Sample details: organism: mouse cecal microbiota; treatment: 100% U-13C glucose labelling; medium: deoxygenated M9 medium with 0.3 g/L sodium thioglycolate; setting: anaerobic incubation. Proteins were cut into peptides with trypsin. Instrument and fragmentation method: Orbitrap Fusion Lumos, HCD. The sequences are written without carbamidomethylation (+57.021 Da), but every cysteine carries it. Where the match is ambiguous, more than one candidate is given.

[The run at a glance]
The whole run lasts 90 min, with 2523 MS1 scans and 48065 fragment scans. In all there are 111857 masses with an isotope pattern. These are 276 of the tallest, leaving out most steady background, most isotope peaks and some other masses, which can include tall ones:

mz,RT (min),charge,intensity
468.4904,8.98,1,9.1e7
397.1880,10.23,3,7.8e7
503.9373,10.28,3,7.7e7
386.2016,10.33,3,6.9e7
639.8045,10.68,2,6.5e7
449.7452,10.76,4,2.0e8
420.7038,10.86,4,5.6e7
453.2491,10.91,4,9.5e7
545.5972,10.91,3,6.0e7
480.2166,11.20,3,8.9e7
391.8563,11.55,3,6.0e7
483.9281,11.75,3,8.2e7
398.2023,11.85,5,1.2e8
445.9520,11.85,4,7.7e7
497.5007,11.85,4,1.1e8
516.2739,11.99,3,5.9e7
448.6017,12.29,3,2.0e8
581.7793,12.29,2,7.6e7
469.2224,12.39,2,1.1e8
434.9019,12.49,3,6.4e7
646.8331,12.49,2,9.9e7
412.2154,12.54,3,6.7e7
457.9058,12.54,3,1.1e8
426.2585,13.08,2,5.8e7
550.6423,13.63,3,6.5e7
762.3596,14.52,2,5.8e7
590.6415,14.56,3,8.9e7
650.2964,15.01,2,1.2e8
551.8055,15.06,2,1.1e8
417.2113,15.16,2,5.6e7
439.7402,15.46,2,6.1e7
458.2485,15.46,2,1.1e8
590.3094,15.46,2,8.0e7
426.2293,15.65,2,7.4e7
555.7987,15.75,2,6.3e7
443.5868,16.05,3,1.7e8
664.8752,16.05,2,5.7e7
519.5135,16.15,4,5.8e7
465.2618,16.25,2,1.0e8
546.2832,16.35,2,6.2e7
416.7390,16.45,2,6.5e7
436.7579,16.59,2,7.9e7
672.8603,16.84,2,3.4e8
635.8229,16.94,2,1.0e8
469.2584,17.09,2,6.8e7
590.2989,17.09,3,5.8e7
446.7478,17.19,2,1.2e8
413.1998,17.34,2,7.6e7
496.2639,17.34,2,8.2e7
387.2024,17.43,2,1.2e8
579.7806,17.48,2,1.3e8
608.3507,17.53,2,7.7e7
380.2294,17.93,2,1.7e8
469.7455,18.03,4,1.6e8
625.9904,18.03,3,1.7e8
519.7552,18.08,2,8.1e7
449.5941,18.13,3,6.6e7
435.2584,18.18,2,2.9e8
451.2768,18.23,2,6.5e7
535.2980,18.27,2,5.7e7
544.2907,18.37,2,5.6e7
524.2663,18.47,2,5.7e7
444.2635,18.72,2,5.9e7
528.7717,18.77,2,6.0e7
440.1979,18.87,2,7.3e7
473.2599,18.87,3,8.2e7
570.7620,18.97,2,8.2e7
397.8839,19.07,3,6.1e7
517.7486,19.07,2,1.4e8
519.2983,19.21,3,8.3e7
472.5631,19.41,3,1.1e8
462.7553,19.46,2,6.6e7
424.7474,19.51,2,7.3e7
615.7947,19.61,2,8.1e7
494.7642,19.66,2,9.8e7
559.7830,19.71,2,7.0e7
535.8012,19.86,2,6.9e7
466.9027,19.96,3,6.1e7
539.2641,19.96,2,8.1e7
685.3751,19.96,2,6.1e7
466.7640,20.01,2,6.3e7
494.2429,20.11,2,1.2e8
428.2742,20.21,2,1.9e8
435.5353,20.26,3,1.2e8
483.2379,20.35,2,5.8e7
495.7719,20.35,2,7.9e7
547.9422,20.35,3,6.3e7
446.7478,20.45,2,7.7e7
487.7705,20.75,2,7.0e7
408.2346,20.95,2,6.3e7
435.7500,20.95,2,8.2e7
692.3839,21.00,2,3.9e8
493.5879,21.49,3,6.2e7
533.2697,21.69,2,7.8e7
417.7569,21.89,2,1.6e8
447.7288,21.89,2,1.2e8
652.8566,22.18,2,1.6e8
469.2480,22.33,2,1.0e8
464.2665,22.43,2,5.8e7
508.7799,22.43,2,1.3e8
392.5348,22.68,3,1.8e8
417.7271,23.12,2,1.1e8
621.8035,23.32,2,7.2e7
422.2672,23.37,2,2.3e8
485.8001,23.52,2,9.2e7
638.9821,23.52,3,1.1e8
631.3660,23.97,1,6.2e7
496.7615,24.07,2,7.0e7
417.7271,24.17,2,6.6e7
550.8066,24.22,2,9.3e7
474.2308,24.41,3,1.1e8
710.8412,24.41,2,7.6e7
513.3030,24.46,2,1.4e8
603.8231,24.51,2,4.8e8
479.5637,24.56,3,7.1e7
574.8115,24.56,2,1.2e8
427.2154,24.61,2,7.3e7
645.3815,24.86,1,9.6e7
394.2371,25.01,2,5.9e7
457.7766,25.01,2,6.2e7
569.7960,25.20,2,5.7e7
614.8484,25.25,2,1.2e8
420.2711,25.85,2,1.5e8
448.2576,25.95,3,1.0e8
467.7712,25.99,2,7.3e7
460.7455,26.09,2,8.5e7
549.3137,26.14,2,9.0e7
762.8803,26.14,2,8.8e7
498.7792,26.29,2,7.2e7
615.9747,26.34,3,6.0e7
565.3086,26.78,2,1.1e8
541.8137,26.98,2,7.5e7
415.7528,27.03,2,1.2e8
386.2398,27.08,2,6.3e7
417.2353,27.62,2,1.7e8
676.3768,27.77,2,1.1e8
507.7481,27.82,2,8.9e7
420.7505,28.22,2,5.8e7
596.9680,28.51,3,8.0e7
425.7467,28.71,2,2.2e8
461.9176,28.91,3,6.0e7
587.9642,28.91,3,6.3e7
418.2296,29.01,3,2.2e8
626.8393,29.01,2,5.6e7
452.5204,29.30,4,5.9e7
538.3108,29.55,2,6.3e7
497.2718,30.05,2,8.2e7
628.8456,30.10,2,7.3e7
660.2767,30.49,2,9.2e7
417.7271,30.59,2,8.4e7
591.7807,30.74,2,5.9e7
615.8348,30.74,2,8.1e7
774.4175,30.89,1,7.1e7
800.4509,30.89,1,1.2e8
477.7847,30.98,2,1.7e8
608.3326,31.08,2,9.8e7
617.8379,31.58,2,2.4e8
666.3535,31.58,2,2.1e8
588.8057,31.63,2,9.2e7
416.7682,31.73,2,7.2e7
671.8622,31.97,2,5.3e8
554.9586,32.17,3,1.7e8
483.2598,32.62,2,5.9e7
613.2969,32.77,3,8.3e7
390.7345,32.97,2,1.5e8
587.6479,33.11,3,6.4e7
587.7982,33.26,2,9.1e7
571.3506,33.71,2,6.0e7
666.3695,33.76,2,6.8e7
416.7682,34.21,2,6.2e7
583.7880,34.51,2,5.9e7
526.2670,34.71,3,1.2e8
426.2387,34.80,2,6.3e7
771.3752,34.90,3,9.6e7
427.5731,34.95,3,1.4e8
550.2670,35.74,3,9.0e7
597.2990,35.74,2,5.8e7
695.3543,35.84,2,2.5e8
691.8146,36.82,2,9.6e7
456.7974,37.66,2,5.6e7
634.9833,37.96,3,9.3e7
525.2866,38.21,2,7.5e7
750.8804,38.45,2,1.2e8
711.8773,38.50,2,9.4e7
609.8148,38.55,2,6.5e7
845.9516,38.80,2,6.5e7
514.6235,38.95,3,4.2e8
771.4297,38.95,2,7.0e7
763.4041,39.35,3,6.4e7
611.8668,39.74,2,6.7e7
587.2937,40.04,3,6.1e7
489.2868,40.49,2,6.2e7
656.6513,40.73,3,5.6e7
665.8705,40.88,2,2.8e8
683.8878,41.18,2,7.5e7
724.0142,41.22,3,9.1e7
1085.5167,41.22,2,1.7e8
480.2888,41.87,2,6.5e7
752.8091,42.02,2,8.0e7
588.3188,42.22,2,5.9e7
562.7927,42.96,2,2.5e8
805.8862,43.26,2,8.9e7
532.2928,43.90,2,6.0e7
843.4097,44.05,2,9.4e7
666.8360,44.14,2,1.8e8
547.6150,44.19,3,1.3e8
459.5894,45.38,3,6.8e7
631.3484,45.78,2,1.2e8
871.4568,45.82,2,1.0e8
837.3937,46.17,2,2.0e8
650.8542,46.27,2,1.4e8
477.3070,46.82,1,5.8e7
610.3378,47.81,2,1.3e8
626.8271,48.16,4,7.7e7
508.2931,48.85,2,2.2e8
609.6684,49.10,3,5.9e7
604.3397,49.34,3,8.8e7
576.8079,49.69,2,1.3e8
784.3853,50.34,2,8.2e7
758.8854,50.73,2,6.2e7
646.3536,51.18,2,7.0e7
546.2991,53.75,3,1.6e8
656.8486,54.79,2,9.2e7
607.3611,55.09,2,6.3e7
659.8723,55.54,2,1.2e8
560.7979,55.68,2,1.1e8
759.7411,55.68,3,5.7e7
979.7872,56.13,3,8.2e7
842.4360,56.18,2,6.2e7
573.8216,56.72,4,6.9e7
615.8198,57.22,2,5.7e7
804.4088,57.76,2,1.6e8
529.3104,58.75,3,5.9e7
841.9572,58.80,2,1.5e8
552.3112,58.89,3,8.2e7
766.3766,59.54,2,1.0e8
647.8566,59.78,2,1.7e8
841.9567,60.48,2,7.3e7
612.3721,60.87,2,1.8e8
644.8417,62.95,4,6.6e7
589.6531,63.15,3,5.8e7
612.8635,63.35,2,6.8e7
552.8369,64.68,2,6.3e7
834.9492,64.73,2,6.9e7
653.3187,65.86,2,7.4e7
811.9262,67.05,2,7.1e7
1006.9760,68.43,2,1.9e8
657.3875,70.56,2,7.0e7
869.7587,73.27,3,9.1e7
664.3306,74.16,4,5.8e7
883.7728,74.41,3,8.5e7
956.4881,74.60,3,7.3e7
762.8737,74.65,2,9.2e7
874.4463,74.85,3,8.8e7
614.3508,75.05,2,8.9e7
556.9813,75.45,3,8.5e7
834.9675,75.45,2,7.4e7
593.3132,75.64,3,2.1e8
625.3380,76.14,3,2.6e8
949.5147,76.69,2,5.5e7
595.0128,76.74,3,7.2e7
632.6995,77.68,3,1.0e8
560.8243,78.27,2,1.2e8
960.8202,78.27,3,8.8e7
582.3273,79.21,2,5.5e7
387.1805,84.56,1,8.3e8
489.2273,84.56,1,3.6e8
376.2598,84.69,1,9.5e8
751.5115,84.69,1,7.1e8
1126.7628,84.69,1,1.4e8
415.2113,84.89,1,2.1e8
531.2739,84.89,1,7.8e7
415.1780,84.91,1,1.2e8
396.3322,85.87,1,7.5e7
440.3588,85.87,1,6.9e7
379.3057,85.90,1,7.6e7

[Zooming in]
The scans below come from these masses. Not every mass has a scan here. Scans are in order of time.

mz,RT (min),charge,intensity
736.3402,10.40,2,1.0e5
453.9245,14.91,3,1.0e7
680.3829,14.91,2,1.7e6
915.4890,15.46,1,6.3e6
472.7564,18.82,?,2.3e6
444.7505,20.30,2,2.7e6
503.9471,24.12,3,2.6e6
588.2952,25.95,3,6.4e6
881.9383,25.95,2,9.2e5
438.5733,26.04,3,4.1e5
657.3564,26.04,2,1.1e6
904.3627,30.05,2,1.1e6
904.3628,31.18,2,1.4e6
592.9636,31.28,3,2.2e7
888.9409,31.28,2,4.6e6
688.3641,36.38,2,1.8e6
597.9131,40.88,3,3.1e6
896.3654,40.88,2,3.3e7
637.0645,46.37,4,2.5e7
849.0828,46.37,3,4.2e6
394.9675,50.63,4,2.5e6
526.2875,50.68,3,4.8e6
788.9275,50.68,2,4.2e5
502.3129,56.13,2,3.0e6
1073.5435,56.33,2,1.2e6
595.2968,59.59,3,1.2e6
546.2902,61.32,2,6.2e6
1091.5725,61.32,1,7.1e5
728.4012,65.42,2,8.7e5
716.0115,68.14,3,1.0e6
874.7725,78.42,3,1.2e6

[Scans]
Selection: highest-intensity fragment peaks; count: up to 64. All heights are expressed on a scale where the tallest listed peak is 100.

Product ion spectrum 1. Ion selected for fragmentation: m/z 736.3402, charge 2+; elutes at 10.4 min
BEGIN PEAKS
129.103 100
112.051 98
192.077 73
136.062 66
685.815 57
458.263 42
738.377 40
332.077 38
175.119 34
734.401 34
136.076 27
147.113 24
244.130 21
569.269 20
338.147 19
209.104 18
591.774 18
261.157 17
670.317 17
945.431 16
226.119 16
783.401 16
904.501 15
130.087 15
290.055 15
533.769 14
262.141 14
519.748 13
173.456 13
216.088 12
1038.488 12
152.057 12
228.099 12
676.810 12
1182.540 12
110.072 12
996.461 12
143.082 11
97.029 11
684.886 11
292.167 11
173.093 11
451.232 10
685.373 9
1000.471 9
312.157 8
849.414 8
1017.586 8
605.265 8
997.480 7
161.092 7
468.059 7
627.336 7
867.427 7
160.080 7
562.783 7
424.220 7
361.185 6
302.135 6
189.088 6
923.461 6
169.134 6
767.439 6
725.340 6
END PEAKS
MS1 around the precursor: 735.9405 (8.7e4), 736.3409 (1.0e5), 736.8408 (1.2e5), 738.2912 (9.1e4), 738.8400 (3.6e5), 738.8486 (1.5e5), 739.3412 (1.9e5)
ID: MTDKAEATEAYNK
Confidence: 0.75
Lower-ranked matches: MTDKEAATEAYNK (confidence 0.10)
The order of two neighbouring residues is in doubt.
Matched peaks for the leading candidate:
* 129.103 = y1-H2O+
* 130.087 = y1-NH3+
* 136.076 = immonium Y
* 147.113 = y1+
* 244.130 = y2-NH3+
* 261.157 = y2+
* 424.220 = y3+
* 562.783 = y10++
* 725.340 = y6+
* 996.461 = y9+

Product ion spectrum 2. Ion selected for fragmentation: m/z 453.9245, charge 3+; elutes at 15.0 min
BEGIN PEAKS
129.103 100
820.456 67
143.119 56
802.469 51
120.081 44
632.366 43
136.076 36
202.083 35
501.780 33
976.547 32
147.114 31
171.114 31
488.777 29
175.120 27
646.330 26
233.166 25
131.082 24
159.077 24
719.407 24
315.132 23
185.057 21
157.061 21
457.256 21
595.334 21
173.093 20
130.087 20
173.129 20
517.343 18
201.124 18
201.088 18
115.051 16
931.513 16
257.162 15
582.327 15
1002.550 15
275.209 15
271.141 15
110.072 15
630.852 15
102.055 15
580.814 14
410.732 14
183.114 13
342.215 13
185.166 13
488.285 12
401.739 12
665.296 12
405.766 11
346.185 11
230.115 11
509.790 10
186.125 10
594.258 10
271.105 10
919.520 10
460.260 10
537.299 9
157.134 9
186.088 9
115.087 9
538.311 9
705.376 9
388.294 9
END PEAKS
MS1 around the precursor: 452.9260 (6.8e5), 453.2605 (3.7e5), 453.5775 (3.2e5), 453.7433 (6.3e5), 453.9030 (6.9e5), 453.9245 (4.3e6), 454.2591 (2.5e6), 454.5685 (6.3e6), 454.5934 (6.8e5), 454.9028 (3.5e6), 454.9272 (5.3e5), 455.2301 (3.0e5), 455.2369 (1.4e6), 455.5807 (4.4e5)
ID: VAGGVGVTSDTLKR
Confidence: 0.99
Matched peaks:
* 143.119 = a2+
* 171.114 = b2+
* 175.120 = y1+
* 186.088 = int. AGG
* 271.141 = int. GGVG
* 410.732 = y7++
* 488.777 = y9++
* 517.343 = y4+
* 538.311 = y10++
* 595.334 = y12++
* 630.852 = y13++
* 719.407 = y6+
* 820.456 = y7+
* 919.520 = y8+
* 976.547 = y9+

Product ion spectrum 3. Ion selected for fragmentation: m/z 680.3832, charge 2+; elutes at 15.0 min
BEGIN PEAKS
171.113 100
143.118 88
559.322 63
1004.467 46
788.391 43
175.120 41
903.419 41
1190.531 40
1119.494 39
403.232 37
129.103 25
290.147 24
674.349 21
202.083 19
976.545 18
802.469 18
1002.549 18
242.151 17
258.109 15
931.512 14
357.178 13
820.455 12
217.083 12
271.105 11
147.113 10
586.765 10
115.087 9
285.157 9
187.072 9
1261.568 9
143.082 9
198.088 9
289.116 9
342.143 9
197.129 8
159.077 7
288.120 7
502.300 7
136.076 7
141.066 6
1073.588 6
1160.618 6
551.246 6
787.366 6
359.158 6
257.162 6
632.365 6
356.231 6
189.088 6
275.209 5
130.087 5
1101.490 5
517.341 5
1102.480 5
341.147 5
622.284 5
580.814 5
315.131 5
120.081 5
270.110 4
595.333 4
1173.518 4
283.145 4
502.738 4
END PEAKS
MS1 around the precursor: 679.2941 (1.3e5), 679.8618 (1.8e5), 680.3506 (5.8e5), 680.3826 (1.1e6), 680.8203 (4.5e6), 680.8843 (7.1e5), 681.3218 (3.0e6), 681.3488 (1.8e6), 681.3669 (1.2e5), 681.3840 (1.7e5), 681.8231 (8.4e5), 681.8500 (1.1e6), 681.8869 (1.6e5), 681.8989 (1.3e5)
The same neutral mass as scan 2, in a different charge state and at about the same time. Shared peaks include scan 2's b2+, y1+, y7+, y9+ and y12++.
ID: VAGGVGVTSDTLKR
Confidence: 0.99
Matched peaks:
* 143.118 = a2+
* 171.113 = b2+
* 175.120 = y1+
* 257.162 = a4+
* 285.157 = b4+
* 595.333 = y12++
* 820.455 = y7+
* 976.545 = y9+

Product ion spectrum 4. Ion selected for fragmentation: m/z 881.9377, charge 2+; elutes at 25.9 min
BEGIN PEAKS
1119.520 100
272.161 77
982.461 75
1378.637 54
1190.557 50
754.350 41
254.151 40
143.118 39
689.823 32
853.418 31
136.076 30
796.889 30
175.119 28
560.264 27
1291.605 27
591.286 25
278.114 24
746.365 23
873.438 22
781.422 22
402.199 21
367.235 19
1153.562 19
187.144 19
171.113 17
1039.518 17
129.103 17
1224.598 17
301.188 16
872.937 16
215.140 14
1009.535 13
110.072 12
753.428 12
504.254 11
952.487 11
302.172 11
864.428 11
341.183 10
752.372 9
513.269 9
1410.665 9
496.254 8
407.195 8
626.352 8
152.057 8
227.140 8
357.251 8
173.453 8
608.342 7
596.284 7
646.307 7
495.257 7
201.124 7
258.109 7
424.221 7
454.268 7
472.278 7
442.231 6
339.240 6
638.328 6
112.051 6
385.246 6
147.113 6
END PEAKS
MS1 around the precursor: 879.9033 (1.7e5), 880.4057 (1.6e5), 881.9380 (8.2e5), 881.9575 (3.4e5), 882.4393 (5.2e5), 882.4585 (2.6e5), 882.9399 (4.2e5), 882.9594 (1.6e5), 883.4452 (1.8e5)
ID: GITISTAHVEYETDAR
Confidence: 0.98
Matched peaks:
* 110.072 = immonium H
* 136.076 = immonium Y
* 143.118 = a2+
* 171.113 = b2+
* 175.119 = y1+
* 187.144 = int. IT-CO
* 201.124 = int. IS
* 215.140 = int. IT
* 254.151 = b3-H2O+
* 272.161 = b3+
* 302.172 = int. TIS
* 357.251 = a4+
* 367.235 = b4-H2O+
* 385.246 = b4+
* 454.268 = b5-H2O+
* 472.278 = b5+
* 560.264 = y9++
* 591.286 = y5+
* 626.352 = b7-H2O+
* 646.307 = y11++
* 689.823 = y12++
* 746.365 = y13++
* 753.428 = a8+
* 754.350 = y6+
* 781.422 = b8+
* 796.889 = y14++
* 853.418 = y15++
* 872.937 = prec-H2O++
* 873.438 = prec-NH3++
* 982.461 = y8+
* 1009.535 = b10+
* 1119.520 = y9+
* 1190.557 = y10+
* 1291.605 = y11+
* 1378.637 = y12+

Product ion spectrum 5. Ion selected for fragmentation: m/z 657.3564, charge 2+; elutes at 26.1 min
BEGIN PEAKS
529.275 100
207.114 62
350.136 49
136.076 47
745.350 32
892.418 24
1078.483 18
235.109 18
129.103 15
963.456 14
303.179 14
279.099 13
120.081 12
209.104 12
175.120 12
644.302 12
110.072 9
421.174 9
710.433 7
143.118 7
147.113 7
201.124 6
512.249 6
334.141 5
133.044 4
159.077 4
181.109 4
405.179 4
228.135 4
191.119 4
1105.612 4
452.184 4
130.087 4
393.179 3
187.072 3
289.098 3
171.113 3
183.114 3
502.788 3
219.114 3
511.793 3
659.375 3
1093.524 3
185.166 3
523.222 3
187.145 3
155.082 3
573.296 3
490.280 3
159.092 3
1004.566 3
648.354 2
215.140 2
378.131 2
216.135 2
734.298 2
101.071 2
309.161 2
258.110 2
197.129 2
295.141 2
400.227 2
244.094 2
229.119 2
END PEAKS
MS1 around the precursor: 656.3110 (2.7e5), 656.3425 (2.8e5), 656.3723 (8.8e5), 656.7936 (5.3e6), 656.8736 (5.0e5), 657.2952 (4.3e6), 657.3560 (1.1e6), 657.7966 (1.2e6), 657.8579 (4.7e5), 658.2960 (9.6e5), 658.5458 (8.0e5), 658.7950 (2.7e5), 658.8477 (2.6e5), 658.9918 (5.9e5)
ID: HATTGDGILTSLK
Confidence: 0.90
Matched peaks:
* 110.072 = immonium H
* 129.103 = y1-H2O+
* 130.087 = y1-NH3+
* 147.113 = y1+
* 181.109 = a2+
* 209.104 = b2+
* 502.788 = y10++
* 648.354 = prec-H2O++
* 1004.566 = y10+
* 1105.612 = y11+
Probably mixed in: AYDAFTDPEQR [z=2] - y1+ 175.120, b2+ 235.109, y2+ 303.179, b3+ 350.136, b4+ 421.174, y4+ 529.275, y5+ 644.302, y6+ 745.350, y7+ 892.418, y8+ 963.456, y9+ 1078.483

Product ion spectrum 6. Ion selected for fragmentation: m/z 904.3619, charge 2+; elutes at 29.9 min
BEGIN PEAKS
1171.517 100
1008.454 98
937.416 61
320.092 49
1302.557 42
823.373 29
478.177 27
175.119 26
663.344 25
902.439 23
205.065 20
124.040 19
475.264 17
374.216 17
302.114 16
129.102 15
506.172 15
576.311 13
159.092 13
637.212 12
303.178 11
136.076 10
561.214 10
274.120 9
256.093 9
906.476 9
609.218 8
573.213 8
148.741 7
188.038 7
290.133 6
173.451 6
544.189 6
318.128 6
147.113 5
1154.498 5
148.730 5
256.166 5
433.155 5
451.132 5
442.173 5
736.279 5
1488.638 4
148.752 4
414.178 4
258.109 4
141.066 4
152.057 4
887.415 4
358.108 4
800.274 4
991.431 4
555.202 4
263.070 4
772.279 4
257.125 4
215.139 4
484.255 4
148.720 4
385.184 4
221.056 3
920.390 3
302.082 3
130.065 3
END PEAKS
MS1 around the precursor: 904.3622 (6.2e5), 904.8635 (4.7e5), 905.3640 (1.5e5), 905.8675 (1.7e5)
ID: GM[+15.9949]DWMYANCSTTAQR
Confidence: 0.99
Matched peaks:
* 136.076 = immonium Y
* 141.066 = b2-CH4SO+
* 159.092 = immonium W
* 175.119 = y1+
* 205.065 = b2+
* 256.093 = b3-CH4SO+
* 263.070 = int. M[+15.9949]D
* 274.120 = int. DW-CO
* 290.133 = int. STT
* 302.082 = b3-H2O+
* 302.114 = int. DW
* 303.178 = y2+
* 318.128 = int. WM
* 320.092 = b3+
* 374.216 = y3+
* 433.155 = int. DWM
* 442.173 = b4-CH4SO+
* 475.264 = y4+
* 478.177 = a4+
* 506.172 = b4+
* 573.213 = b5-CH4SO+
* 576.311 = y5+
* 609.218 = a5+
* 637.212 = b5+
* 663.344 = y6+
* 736.279 = b6-CH4SO+
* 772.279 = a6+
* 800.274 = b6+
* 823.373 = y7+
* 920.390 = y8-NH3+
* 937.416 = y8+
* 991.431 = y9-NH3+
* 1008.454 = y9+
* 1154.498 = y10-NH3+
* 1171.517 = y10+
* 1302.557 = y11+
* 1488.638 = y12+

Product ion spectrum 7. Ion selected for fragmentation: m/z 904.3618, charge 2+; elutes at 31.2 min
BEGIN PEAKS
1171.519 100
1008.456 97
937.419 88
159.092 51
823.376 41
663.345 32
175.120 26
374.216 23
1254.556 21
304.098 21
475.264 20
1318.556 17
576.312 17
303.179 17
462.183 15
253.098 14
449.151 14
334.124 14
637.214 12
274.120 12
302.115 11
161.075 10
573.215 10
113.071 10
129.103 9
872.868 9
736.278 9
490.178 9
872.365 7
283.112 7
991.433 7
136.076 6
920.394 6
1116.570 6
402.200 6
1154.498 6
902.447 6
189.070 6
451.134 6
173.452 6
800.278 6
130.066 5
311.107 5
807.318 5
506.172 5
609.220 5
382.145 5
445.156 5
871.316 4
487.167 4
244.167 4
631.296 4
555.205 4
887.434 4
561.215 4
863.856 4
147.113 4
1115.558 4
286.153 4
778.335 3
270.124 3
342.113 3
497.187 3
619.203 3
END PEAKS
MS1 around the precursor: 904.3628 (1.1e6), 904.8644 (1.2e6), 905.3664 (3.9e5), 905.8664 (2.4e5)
The same precursor as scan 6. A modification may sit on another residue here, which would move the fragments between the two sites. Recurring here: scan 6's y3+, y4+, y5+, y6+, y7+, y8+, y9+ and y10+.
ID: GMDWM[+15.9949]YANCSTTAQR
Confidence: 0.99
Matched peaks:
* 136.076 = immonium Y
* 159.092 = immonium W
* 161.075 = a2+
* 175.120 = y1+
* 189.070 = b2+
* 274.120 = int. DW-CO
* 283.112 = int. M[+15.9949]Y-CO
* 286.153 = y2-NH3+
* 302.115 = int. DW
* 303.179 = y2+
* 304.098 = b3+
* 311.107 = int. M[+15.9949]Y
* 334.124 = int. WM[+15.9949]
* 374.216 = y3+
* 382.145 = int. M[+15.9949]YA
* 402.200 = int. TTAQ
* 449.151 = int. DWM[+15.9949]
* 462.183 = a4+
* 475.264 = y4+
* 490.178 = b4+
* 497.187 = int. WM[+15.9949]Y
* 573.215 = b5-CH4SO+
* 576.312 = y5+
* 609.220 = a5+
* 619.203 = b5-H2O+
* 637.214 = b5+
* 663.345 = y6+
* 736.278 = b6-CH4SO+
* 800.278 = b6+
* 807.318 = b7-CH4SO+
* 823.376 = y7+
* 871.316 = b7+
* 872.365 = prec-CH4SO++
* 872.868 = prec-CH4SO++ M+1
* 920.394 = y8-NH3+
* 937.419 = y8+
* 991.433 = y9-NH3+
* 1008.456 = y9+
* 1154.498 = y10-NH3+
* 1171.519 = y10+
* 1254.556 = y11-CH4SO+
* 1318.556 = y11+

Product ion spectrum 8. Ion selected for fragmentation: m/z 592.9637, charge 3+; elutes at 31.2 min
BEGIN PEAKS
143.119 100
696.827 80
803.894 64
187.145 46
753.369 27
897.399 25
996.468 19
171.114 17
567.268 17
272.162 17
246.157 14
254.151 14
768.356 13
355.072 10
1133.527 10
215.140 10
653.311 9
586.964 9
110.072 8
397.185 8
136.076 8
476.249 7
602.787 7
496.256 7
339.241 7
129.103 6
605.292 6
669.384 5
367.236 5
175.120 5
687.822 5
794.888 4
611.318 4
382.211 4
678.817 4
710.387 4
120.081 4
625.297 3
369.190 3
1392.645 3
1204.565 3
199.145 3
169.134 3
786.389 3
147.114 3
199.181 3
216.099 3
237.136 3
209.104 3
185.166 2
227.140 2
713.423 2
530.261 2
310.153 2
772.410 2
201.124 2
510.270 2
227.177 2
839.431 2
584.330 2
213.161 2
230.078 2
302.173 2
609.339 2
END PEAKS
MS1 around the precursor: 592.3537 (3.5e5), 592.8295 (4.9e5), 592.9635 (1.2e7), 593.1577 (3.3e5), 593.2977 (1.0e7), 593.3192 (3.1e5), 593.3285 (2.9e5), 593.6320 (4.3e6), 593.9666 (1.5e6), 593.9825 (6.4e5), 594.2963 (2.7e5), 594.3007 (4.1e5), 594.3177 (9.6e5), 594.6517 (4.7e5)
ID: not identified

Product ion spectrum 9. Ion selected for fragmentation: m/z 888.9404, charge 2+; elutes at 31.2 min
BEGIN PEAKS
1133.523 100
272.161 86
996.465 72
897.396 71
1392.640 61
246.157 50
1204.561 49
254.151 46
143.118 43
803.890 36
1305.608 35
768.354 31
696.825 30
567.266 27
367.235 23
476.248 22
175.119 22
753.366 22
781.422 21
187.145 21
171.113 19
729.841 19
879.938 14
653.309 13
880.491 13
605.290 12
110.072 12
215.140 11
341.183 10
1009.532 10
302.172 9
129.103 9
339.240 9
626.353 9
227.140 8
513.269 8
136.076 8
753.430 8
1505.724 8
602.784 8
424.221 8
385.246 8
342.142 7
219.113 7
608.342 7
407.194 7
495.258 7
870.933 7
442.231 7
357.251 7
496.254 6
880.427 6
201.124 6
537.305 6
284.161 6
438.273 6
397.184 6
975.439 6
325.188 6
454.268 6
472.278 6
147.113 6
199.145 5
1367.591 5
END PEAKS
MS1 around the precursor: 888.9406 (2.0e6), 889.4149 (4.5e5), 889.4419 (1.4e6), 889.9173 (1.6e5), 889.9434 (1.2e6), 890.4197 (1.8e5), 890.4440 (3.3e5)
ID: not identified

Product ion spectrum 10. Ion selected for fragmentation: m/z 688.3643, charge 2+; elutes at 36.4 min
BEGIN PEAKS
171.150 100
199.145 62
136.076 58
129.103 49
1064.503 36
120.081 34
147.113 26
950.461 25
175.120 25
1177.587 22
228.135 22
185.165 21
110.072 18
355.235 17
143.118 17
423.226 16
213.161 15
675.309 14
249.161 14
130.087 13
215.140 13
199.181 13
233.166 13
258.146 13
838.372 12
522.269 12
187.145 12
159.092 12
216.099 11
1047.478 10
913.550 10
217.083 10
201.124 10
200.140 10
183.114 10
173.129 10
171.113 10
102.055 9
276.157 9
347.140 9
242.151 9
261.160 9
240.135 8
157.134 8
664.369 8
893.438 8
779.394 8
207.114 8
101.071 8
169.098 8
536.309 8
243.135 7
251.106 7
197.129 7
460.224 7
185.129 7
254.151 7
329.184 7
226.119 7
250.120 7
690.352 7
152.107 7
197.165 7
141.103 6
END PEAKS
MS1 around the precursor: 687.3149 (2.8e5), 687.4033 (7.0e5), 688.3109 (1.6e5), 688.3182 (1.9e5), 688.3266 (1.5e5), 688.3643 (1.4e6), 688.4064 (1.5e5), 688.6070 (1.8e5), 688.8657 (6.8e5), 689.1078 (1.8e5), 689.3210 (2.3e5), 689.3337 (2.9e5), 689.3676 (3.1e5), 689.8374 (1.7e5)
ID: VVINGNDQLFEK
Confidence: 0.99
Matched peaks:
* 101.071 = immonium Q
* 102.055 = immonium E
* 120.081 = immonium F
* 129.103 = y1-H2O+
* 130.087 = y1-NH3+
* 147.113 = y1+
* 171.150 = a2+
* 199.145 = b2+
* 258.146 = y2-H2O+
* 276.157 = y2+
* 423.226 = y3+
* 536.309 = y4+
* 664.369 = y5+
* 779.394 = y6+
* 893.438 = y7+
* 950.461 = y8+
* 1047.478 = y9-NH3+
* 1064.503 = y9+
* 1177.587 = y10+

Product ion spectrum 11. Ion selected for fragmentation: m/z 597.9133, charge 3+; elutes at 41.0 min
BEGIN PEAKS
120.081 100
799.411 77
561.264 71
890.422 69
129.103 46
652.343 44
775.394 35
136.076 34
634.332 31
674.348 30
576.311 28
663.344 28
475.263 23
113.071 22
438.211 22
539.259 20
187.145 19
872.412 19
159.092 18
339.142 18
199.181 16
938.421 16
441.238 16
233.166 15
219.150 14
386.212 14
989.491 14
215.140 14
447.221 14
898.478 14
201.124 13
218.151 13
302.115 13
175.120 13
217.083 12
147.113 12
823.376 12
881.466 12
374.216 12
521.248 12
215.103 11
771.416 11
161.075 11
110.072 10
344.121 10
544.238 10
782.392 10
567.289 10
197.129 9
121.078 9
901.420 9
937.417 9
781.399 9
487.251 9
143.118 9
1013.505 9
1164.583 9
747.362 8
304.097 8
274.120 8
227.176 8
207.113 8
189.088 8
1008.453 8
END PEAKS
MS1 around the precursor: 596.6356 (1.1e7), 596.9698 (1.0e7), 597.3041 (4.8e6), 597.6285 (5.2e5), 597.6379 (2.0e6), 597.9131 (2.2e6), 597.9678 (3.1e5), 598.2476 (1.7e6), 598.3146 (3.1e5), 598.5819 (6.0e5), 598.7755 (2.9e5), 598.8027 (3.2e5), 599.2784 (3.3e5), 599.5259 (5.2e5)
Relative to scan 7, the neutral mass is about 15.99 Da lighter. Recurring here: scan 7's y1+, y3+, y4+, y5+, y6+, y7+, y8+ and y9+.
ID: GMDWMYANCSTTAQR
Confidence: 0.99
Matched peaks:
* 136.076 = immonium Y
* 159.092 = immonium W
* 161.075 = a2+
* 175.120 = y1+
* 304.097 = b3+
* 374.216 = y3+
* 475.263 = y4+
* 576.311 = y5+
* 663.344 = y6+
* 823.376 = y7+
* 937.417 = y8+
* 1008.453 = y9+
Probably mixed in: SNHVTLFVDTINNDKA [z=3] - y2+ 218.151, b3+ 339.142, b4+ 438.211, y4+ 447.221, b5+ 539.259, y5+ 561.264, b6+ 652.343, y6+ 674.348, y7+ 775.394, b7+ 799.411, y8+ 890.422, b8+ 898.478, y9+ 989.491, b9+ 1013.505

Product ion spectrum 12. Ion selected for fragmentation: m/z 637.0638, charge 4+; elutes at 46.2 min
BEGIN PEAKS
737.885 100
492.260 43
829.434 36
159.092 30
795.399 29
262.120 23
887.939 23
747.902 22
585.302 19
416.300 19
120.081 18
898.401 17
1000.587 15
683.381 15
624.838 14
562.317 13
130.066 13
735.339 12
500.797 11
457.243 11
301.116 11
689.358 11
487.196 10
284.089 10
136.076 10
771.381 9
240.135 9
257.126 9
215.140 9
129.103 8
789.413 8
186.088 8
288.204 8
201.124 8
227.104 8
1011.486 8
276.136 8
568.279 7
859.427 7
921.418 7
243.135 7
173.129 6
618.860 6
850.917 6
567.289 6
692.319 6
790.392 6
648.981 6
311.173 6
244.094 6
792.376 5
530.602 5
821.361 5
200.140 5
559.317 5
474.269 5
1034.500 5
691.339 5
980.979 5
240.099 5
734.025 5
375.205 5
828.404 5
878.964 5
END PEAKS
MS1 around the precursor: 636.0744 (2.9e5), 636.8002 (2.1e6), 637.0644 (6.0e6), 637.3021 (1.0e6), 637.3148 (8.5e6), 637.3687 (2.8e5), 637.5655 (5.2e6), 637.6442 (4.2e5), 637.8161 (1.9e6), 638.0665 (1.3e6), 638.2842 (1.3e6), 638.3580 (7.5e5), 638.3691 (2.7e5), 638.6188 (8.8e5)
ID: LSQQQWGQDPEMTKVEEDLRK
Confidence: 0.99
Matched peaks:
* 129.103 = y1-H2O+
* 159.092 = immonium W
* 173.129 = a2+
* 186.088 = int. GQ
* 200.140 = y3-NH3++
* 201.124 = b2+
* 227.104 = int. PE
* 244.094 = int. QD
* 257.126 = int. QQ
* 301.116 = int. GQD
* 311.173 = b3-H2O+
* 416.300 = y3+
* 457.243 = b4+
* 487.196 = int. WGQD
* 492.260 = y12+++
* 530.602 = y13+++
* 559.317 = y9++
* 567.289 = b5-H2O+
* 568.279 = b5-NH3+
* 585.302 = b5+
* 624.838 = y10++
* 689.358 = y11++
* 737.885 = y12++
* 771.381 = b6+
* 789.413 = y6+
* 795.399 = y13++
* 828.404 = b7+
* 850.917 = y14-NH3++
* 859.427 = y14++
* 887.939 = y15++
* 980.979 = y16++

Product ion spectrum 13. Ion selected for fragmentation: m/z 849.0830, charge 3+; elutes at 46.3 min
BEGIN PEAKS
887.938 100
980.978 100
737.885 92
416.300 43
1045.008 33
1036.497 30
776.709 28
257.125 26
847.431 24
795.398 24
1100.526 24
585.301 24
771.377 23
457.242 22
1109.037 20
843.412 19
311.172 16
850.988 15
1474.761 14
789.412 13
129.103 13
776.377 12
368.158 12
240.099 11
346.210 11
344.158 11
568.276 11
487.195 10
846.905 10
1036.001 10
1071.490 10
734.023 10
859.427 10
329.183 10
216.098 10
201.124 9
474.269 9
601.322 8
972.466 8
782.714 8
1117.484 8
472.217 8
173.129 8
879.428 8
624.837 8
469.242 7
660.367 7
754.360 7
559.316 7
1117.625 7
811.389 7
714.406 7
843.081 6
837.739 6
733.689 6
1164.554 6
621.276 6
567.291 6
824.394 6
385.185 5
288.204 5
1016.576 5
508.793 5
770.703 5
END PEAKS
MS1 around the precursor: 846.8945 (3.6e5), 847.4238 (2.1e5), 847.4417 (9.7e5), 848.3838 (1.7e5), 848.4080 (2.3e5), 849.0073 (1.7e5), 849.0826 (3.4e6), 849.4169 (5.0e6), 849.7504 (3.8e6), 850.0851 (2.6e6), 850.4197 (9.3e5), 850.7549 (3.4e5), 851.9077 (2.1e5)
Same neutral mass as scan 12, at another charge and at about the same time. The peaks in common include scan 12's y6+, y9++, y10++, y12++, y13++, y14++, y15++ and y16++.
ID: LSQQQWGQDPEMTKVEEDLRK
Confidence: 0.99
Matched peaks:
* 129.103 = y1-H2O+
* 173.129 = a2+
* 201.124 = b2+
* 216.098 = int. SQ
* 257.125 = int. QQ
* 311.172 = b3-H2O+
* 329.183 = b3+
* 344.158 = int. SQQ
* 385.185 = int. QQQ
* 416.300 = y3+
* 457.242 = b4+
* 472.217 = int. SQQQ
* 487.195 = int. WGQD
* 508.793 = y8++
* 559.316 = y9++
* 567.291 = b5-H2O+
* 568.276 = b5-NH3+
* 585.301 = b5+
* 624.837 = y10++
* 660.367 = y5+
* 737.885 = y12++
* 754.360 = b6-NH3+
* 771.377 = b6+
* 789.412 = y6+
* 795.398 = y13++
* 811.389 = y20+++
* 843.081 = prec-H2O+++
* 843.412 = prec-NH3+++
* 859.427 = y14++
* 879.428 = y15-NH3++
* 887.938 = y15++
* 972.466 = y16-NH3++
* 980.978 = y16++
* 1016.576 = y8+
* 1036.001 = y17-H2O++
* 1036.497 = y17-NH3++
* 1045.008 = y17++
* 1071.490 = b9+
* 1100.526 = y18-NH3++
* 1109.037 = y18++
* 1117.625 = y9+
* 1164.554 = y19-NH3++
* 1474.761 = y12+

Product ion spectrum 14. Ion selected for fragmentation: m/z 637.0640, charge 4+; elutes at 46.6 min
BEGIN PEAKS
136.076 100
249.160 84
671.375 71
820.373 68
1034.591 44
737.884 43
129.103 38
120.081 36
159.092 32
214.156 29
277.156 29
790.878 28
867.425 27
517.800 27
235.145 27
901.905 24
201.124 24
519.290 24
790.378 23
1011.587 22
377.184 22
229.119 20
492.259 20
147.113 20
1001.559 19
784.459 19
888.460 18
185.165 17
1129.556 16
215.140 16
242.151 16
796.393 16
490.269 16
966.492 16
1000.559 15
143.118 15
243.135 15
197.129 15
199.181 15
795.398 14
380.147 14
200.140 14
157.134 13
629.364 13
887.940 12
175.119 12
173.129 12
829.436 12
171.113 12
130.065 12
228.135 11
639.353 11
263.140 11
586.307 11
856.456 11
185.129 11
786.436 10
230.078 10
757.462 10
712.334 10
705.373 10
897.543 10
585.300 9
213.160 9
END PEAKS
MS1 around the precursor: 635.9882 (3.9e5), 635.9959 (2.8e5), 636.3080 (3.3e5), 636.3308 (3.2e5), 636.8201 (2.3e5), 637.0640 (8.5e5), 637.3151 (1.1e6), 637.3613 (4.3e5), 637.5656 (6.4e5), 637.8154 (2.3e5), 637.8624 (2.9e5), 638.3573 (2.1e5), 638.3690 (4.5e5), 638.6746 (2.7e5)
Same neutral mass as scan 13, at another charge and at about the same time. Shared peaks include scan 13's b2+, b5+, y12++, y13++ and y15++.
ID: LSQQQWGQDPEMTKVEEDLRK
Confidence: 0.90
Matched peaks:
* 129.103 = y1-H2O+
* 147.113 = y1+
* 159.092 = immonium W
* 173.129 = a2+
* 200.140 = y3-NH3++
* 201.124 = b2+
* 492.259 = y12+++
* 585.300 = b5+
* 737.884 = y12++
* 795.398 = y13++
* 887.940 = y15++

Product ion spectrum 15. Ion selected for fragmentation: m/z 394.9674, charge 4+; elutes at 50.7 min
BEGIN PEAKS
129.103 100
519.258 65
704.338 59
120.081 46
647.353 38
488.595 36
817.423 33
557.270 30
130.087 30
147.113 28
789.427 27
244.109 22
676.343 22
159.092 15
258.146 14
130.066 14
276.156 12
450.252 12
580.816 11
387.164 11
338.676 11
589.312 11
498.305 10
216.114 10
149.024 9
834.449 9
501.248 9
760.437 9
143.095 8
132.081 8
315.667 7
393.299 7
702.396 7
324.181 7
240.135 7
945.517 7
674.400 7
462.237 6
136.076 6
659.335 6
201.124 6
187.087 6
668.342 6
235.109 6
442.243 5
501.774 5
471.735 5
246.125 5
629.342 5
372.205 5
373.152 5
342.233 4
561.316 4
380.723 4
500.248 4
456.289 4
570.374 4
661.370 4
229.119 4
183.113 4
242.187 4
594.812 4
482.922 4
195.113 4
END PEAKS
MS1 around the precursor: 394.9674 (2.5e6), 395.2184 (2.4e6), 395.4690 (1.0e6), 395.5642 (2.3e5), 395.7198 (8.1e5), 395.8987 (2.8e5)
ID: IDDRLGFLKGWEK
Confidence: 0.99
Matched peaks:
* 120.081 = immonium F
* 129.103 = y1-H2O+
* 130.087 = y1-NH3+
* 147.113 = y1+
* 159.092 = immonium W
* 201.124 = a2+
* 216.114 = int. GW-CO
* 229.119 = b2+
* 242.187 = int. LK
* 244.109 = int. GW
* 258.146 = y2-H2O+
* 276.156 = y2+
* 315.667 = y5-NH3++
* 324.181 = y5++
* 372.205 = int. KGW
* 373.152 = int. GWE
* 380.723 = y6++
* 387.164 = int. DDR
* 442.243 = int. DRLG
* 450.252 = y11+++
* 462.237 = y3+
* 488.595 = y12+++
* 500.248 = b4+
* 501.248 = y4-H2O+
* 519.258 = y4+
* 629.342 = y5-H2O+
* 647.353 = y5+
* 760.437 = y6+
* 789.427 = a7+
* 817.423 = b7+

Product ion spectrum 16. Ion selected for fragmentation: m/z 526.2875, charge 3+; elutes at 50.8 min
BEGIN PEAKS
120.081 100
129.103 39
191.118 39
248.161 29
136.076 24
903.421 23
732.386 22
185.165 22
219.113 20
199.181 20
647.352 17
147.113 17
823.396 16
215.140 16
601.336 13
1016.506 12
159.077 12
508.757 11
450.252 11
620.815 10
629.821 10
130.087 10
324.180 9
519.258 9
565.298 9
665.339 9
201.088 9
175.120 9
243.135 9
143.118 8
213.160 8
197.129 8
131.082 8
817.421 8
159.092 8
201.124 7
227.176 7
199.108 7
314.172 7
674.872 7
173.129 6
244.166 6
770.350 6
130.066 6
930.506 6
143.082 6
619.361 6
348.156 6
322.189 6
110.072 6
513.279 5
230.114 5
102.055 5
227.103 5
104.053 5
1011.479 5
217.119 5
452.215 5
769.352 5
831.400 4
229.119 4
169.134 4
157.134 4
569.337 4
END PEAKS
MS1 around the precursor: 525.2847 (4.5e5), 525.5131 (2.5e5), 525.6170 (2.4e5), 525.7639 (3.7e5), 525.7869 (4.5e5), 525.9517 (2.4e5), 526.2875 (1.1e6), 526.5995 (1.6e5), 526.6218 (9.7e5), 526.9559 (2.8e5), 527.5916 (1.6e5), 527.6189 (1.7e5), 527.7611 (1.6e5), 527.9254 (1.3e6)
Same neutral mass as scan 15, at another charge and at about the same time. Recurring here: that scan's b2+, b7+, y1+, y4+, y5+, y5++ and y11+++.
ID: IDDRLGFLKGWEK
Confidence: 0.99
Matched peaks:
* 102.055 = immonium E
* 120.081 = immonium F
* 129.103 = y1-H2O+
* 130.087 = y1-NH3+
* 147.113 = y1+
* 159.092 = immonium W
* 201.124 = a2+
* 229.119 = b2+
* 324.180 = y5++
* 450.252 = y11+++
* 519.258 = y4+
* 647.352 = y5+
* 674.872 = y11++
* 732.386 = y12++
* 817.421 = b7+
* 930.506 = b8+

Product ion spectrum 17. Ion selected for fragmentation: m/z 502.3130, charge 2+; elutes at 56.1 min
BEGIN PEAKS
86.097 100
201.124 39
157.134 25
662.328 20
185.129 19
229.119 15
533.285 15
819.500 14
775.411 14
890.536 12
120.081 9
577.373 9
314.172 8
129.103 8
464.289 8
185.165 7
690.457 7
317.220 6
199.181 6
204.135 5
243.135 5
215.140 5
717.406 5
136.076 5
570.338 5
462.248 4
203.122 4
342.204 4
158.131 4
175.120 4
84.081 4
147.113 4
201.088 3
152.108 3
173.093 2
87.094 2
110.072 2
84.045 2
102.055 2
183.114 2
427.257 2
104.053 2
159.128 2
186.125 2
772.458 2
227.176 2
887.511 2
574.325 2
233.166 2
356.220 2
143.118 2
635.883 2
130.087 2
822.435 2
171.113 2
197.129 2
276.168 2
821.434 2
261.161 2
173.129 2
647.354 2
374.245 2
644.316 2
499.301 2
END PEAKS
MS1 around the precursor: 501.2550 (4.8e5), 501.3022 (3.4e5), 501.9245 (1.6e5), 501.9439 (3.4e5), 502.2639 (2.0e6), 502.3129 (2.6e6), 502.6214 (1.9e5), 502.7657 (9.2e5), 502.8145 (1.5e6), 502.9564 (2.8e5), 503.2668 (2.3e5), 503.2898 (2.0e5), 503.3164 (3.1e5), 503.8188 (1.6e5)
ID: IAEIIFLGK
Confidence: 0.99
Matched peaks:
* 84.045 = immonium E-H2O
* 84.081 = immonium K-NH3
* 86.097 = immonium L/I
* 102.055 = immonium E
* 120.081 = immonium F
* 129.103 = y1-H2O+
* 130.087 = y1-NH3+
* 143.118 = int. LG-CO
* 147.113 = y1+
* 157.134 = a2+
* 171.113 = int. LG
* 173.093 = int. AE-CO
* 185.129 = b2+
* 186.125 = y2-H2O+
* 199.181 = int. II-CO
* 201.088 = int. AE
* 204.135 = y2+
* 215.140 = int. EI-CO
* 227.176 = int. II
* 233.166 = int. IF-CO
* 243.135 = int. EI
* 261.161 = int. IF
* 314.172 = b3+
* 317.220 = y3+
* 356.220 = int. EII
* 374.245 = int. IIF
* 427.257 = b4+
* 464.289 = y4+
* 577.373 = y5+
* 690.457 = y6+
* 819.500 = y7+
* 890.536 = y8+
Probably mixed in: DLLEAWTR [z=2] - y1+ 175.120, b2+ 229.119, y2+ 276.168, b3+ 342.204, y3+ 462.248, y4+ 533.285, y5+ 662.328, y6+ 775.411

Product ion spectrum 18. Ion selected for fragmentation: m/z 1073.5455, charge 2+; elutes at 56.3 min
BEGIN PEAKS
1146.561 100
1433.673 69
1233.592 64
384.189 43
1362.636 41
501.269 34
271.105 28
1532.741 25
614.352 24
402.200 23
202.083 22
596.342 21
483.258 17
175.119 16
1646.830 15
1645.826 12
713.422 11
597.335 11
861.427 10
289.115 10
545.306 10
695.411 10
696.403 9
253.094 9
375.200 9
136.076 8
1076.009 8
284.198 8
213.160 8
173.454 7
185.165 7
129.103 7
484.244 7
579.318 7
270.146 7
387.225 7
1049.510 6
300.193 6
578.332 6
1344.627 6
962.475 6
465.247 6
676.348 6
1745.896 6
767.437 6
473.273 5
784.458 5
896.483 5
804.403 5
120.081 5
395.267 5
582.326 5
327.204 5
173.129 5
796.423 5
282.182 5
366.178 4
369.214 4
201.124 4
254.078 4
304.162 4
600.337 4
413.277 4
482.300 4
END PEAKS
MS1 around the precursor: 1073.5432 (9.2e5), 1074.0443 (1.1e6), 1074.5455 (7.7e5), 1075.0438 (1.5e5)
ID: NSSIVLVAESPSTGGAMGLAER
Confidence: 0.99
Matched peaks:
* 173.129 = int. SI-CO
* 175.119 = y1+
* 185.165 = int. IV-CO
* 201.124 = int. SI
* 202.083 = b2+
* 213.160 = int. IV
* 271.105 = b3-H2O+
* 282.182 = int. SIV-H2O
* 284.198 = int. LVA
* 289.115 = b3+
* 300.193 = int. SIV
* 304.162 = y2+
* 375.200 = y3+
* 384.189 = b4-H2O+
* 387.225 = int. SSIV
* 402.200 = b4+
* 413.277 = int. SIVL
* 473.273 = a5+
* 483.258 = b5-H2O+
* 484.244 = b5-NH3+
* 501.269 = b5+
* 545.306 = y5+
* 596.342 = b6-H2O+
* 614.352 = b6+
* 676.348 = y6+
* 695.411 = b7-H2O+
* 713.422 = b7+
* 767.437 = b8-NH3+
* 784.458 = b8+
* 804.403 = y8+
* 861.427 = y9+
* 896.483 = b9-NH3+
* 962.475 = y10+
* 1049.510 = y11+
* 1146.561 = y12+
* 1233.592 = y13+
* 1344.627 = y14-H2O+
* 1362.636 = y14+
* 1433.673 = y15+
* 1532.741 = y16+
* 1645.826 = y17+
* 1646.830 = y17+ M+1

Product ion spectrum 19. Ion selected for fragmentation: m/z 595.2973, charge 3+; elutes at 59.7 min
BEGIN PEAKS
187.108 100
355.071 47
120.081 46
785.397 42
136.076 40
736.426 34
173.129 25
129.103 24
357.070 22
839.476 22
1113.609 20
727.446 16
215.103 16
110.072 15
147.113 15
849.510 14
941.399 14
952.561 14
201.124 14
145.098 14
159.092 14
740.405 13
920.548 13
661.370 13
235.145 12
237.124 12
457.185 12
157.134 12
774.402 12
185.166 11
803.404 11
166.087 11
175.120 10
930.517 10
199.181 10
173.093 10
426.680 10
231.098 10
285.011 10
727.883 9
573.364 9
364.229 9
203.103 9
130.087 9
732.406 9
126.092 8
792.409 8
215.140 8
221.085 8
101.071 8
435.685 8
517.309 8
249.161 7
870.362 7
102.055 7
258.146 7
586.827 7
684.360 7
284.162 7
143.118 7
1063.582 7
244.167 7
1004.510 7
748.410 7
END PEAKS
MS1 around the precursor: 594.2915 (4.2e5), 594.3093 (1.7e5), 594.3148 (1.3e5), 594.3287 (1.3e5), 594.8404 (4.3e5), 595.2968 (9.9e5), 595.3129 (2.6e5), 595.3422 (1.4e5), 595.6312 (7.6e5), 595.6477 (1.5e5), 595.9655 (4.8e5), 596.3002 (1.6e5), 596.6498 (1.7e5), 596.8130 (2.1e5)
ID: DVDGFHPANVASLWQK
Confidence: 0.90
Matched peaks:
* 101.071 = immonium Q
* 110.072 = immonium H
* 120.081 = immonium F
* 129.103 = y1-H2O+
* 130.087 = y1-NH3+
* 147.113 = y1+
* 159.092 = immonium W
* 187.108 = a2+
* 215.103 = b2+
* 258.146 = y2-NH3+
* 457.185 = int. DGFH
* 661.370 = y5+
* 727.883 = y13++
* 732.406 = y6+
* 785.397 = y14++
* 1113.609 = y10+

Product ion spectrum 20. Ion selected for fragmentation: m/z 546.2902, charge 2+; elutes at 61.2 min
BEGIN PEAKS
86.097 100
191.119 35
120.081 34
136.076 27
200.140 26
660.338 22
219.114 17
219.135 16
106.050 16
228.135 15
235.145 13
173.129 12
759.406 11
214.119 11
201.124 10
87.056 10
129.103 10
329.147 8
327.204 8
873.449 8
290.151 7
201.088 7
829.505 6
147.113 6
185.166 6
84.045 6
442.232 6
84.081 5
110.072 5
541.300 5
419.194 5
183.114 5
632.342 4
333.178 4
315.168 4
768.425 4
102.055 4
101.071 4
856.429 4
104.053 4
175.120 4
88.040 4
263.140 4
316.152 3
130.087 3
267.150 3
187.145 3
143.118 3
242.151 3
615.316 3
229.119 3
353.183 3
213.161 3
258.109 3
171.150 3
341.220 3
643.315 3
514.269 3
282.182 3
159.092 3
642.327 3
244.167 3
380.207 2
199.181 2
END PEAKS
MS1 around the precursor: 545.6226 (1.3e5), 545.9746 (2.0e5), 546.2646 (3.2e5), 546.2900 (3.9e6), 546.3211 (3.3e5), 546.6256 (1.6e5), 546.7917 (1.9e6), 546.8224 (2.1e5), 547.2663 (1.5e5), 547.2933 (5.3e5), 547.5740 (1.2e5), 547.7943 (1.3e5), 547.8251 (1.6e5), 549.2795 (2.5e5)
ID: AFAEQLVNLS
Confidence: 0.99
Matched peaks:
* 84.045 = immonium E-H2O
* 86.097 = immonium L/I
* 87.056 = immonium N
* 88.040 = y1-H2O+
* 101.071 = immonium Q
* 102.055 = immonium E
* 106.050 = y1+
* 120.081 = immonium F
* 185.166 = int. LV-CO
* 191.119 = a2+
* 200.140 = int. NL-CO
* 201.088 = int. AE
* 201.124 = y2-H2O+
* 213.161 = int. LV
* 214.119 = int. VN
* 219.114 = b2+
* 219.135 = y2+
* 228.135 = int. NL
* 242.151 = int. QL
* 258.109 = int. EQ
* 290.151 = b3+
* 315.168 = y3-H2O+
* 316.152 = y3-NH3+
* 327.204 = int. LVN
* 329.147 = int. AEQ
* 333.178 = y3+
* 341.220 = int. QLV
* 419.194 = b4+
* 442.232 = int. AEQL
* 632.342 = a6+
* 642.327 = b6-H2O+
* 643.315 = b6-NH3+
* 660.338 = b6+
* 759.406 = b7+
* 856.429 = b8-NH3+
* 873.449 = b8+

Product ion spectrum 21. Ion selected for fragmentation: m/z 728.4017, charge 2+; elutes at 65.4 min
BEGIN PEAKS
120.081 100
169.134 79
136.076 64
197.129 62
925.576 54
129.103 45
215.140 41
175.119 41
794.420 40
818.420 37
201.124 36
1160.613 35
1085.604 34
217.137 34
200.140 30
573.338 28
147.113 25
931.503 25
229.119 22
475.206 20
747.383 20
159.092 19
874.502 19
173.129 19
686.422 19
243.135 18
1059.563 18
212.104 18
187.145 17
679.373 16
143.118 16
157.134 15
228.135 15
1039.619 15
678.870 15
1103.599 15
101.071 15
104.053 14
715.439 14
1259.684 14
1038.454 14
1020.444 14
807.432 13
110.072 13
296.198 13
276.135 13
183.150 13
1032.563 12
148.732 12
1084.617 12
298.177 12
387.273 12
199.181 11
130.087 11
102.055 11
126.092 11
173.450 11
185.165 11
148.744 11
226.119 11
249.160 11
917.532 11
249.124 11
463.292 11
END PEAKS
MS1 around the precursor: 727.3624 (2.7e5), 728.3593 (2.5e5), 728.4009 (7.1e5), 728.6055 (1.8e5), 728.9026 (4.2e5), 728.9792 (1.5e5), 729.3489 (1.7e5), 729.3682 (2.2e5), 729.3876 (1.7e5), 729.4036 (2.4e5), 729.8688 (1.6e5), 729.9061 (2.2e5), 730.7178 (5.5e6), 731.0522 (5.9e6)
ID: VPVTQLASWIGER
Confidence: 0.99
Matched peaks:
* 101.071 = immonium Q
* 102.055 = immonium E
* 159.092 = immonium W
* 169.134 = a2+
* 175.119 = y1+
* 197.129 = b2+
* 296.198 = b3+
* 298.177 = int. PVT
* 678.870 = y12++
* 679.373 = y12++ M+1
* 747.383 = y6+
* 818.420 = y7+
* 931.503 = y8+
* 1059.563 = y9+
* 1160.613 = y10+
* 1259.684 = y11+

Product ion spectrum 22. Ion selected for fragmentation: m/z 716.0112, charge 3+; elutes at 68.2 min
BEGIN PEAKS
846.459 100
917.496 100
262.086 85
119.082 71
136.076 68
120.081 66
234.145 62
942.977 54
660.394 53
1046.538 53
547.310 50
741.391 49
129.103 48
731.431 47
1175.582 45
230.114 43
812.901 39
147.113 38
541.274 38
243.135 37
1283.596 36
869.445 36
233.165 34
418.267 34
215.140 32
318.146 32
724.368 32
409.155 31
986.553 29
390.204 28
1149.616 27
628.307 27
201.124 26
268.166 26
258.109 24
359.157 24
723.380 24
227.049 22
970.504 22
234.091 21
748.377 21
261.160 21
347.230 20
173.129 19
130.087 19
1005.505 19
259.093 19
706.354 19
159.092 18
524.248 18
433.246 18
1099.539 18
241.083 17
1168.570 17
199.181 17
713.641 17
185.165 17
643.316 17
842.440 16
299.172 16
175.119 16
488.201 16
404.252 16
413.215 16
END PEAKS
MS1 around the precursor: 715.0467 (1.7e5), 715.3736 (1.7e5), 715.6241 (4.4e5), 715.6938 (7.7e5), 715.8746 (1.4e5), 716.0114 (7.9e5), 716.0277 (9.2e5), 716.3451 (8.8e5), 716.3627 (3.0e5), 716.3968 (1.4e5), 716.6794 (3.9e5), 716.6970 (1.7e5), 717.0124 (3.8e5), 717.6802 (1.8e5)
ID: TCFIELVDYNENMLKEK
Confidence: 0.99
Matched peaks:
* 120.081 = immonium F
* 129.103 = y1-H2O+
* 130.087 = y1-NH3+
* 136.076 = immonium Y
* 147.113 = y1+
* 234.091 = a2+
* 262.086 = b2+
* 390.204 = int. FIE
* 404.252 = y3+
* 409.155 = b3+
* 748.377 = y12++
* 812.901 = y13++
* 869.445 = y14++
* 942.977 = y15++
* 1005.505 = y8+
* 1168.570 = y9+
* 1283.596 = y10+
Probably mixed in: LGQNQSITQEEADALEAISK [z=3] - y2+ 234.145, b3+ 299.172, y3+ 347.230, b4+ 413.215, y4+ 418.267, b5+ 541.274, y5+ 547.310, b6+ 628.307, y6+ 660.394, y7+ 731.431, b7+ 741.391, b8+ 842.440, y8+ 846.459, y9+ 917.496, b9+ 970.504, y10+ 1046.538, b10+ 1099.539, y11+ 1175.582

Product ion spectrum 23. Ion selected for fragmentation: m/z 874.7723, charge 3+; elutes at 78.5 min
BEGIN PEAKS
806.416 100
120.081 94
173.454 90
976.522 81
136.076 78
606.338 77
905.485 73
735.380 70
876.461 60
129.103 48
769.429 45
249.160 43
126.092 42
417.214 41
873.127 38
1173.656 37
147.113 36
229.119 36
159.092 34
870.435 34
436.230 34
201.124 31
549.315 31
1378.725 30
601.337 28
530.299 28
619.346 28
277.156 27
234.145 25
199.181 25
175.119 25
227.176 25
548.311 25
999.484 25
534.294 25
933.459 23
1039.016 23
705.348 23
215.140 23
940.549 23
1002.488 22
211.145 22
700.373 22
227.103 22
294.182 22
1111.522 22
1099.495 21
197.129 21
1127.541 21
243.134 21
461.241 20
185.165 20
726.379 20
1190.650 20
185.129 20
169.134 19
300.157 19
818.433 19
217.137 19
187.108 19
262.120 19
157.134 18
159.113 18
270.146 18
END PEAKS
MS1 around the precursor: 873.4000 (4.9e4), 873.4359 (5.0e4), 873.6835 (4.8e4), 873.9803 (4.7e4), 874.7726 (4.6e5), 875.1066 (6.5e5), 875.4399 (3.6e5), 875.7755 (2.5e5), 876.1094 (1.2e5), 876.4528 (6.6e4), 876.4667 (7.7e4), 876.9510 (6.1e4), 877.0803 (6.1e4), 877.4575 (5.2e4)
ID: SVTFIAPDSNVDADTLAVAEGIFNR
Confidence: 0.99
Matched peaks:
* 120.081 = immonium F
* 159.113 = a2+
* 175.119 = y1+
* 187.108 = b2+
* 270.146 = b3-H2O+
* 300.157 = int. VAE
* 417.214 = b4-H2O+
* 436.230 = y3+
* 530.299 = b5-H2O+
* 548.311 = b5+
* 549.315 = y4+
* 601.337 = b6-H2O+
* 606.338 = y5+
* 619.346 = b6+
* 735.380 = y6+
* 806.416 = y7+
* 905.485 = y8+
* 976.522 = y9+
* 1002.488 = y19++
* 1190.650 = y11+

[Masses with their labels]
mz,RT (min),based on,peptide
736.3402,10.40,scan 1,MTDKAEATEAYNK (uncertain)
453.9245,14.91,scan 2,VAGGVGVTSDTLKR
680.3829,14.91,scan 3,VAGGVGVTSDTLKR
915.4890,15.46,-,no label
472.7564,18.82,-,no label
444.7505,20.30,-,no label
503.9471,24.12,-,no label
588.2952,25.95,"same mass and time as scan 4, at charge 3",GITISTAHVEYETDAR
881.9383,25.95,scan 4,GITISTAHVEYETDAR
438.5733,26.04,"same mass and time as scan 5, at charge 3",HATTGDGILTSLK
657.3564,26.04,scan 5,HATTGDGILTSLK
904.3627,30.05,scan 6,GM[+15.9949]DWMYANCSTTAQR
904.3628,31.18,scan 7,GMDWM[+15.9949]YANCSTTAQR
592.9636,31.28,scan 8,no label
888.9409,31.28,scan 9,no label
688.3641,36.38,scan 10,VVINGNDQLFEK
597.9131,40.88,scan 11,GMDWMYANCSTTAQR
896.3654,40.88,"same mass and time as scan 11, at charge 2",GMDWMYANCSTTAQR
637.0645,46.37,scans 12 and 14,LSQQQWGQDPEMTKVEEDLRK
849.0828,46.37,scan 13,LSQQQWGQDPEMTKVEEDLRK
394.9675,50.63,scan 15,IDDRLGFLKGWEK
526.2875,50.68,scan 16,IDDRLGFLKGWEK
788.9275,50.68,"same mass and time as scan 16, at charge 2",IDDRLGFLKGWEK
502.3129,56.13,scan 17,IAEIIFLGK
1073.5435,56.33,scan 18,NSSIVLVAESPSTGGAMGLAER
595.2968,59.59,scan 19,DVDGFHPANVASLWQK
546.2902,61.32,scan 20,AFAEQLVNLS
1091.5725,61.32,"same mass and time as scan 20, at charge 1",AFAEQLVNLS
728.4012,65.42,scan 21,VPVTQLASWIGER
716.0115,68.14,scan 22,TCFIELVDYNENMLKEK
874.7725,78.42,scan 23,SVTFIAPDSNVDADTLAVAEGIFNR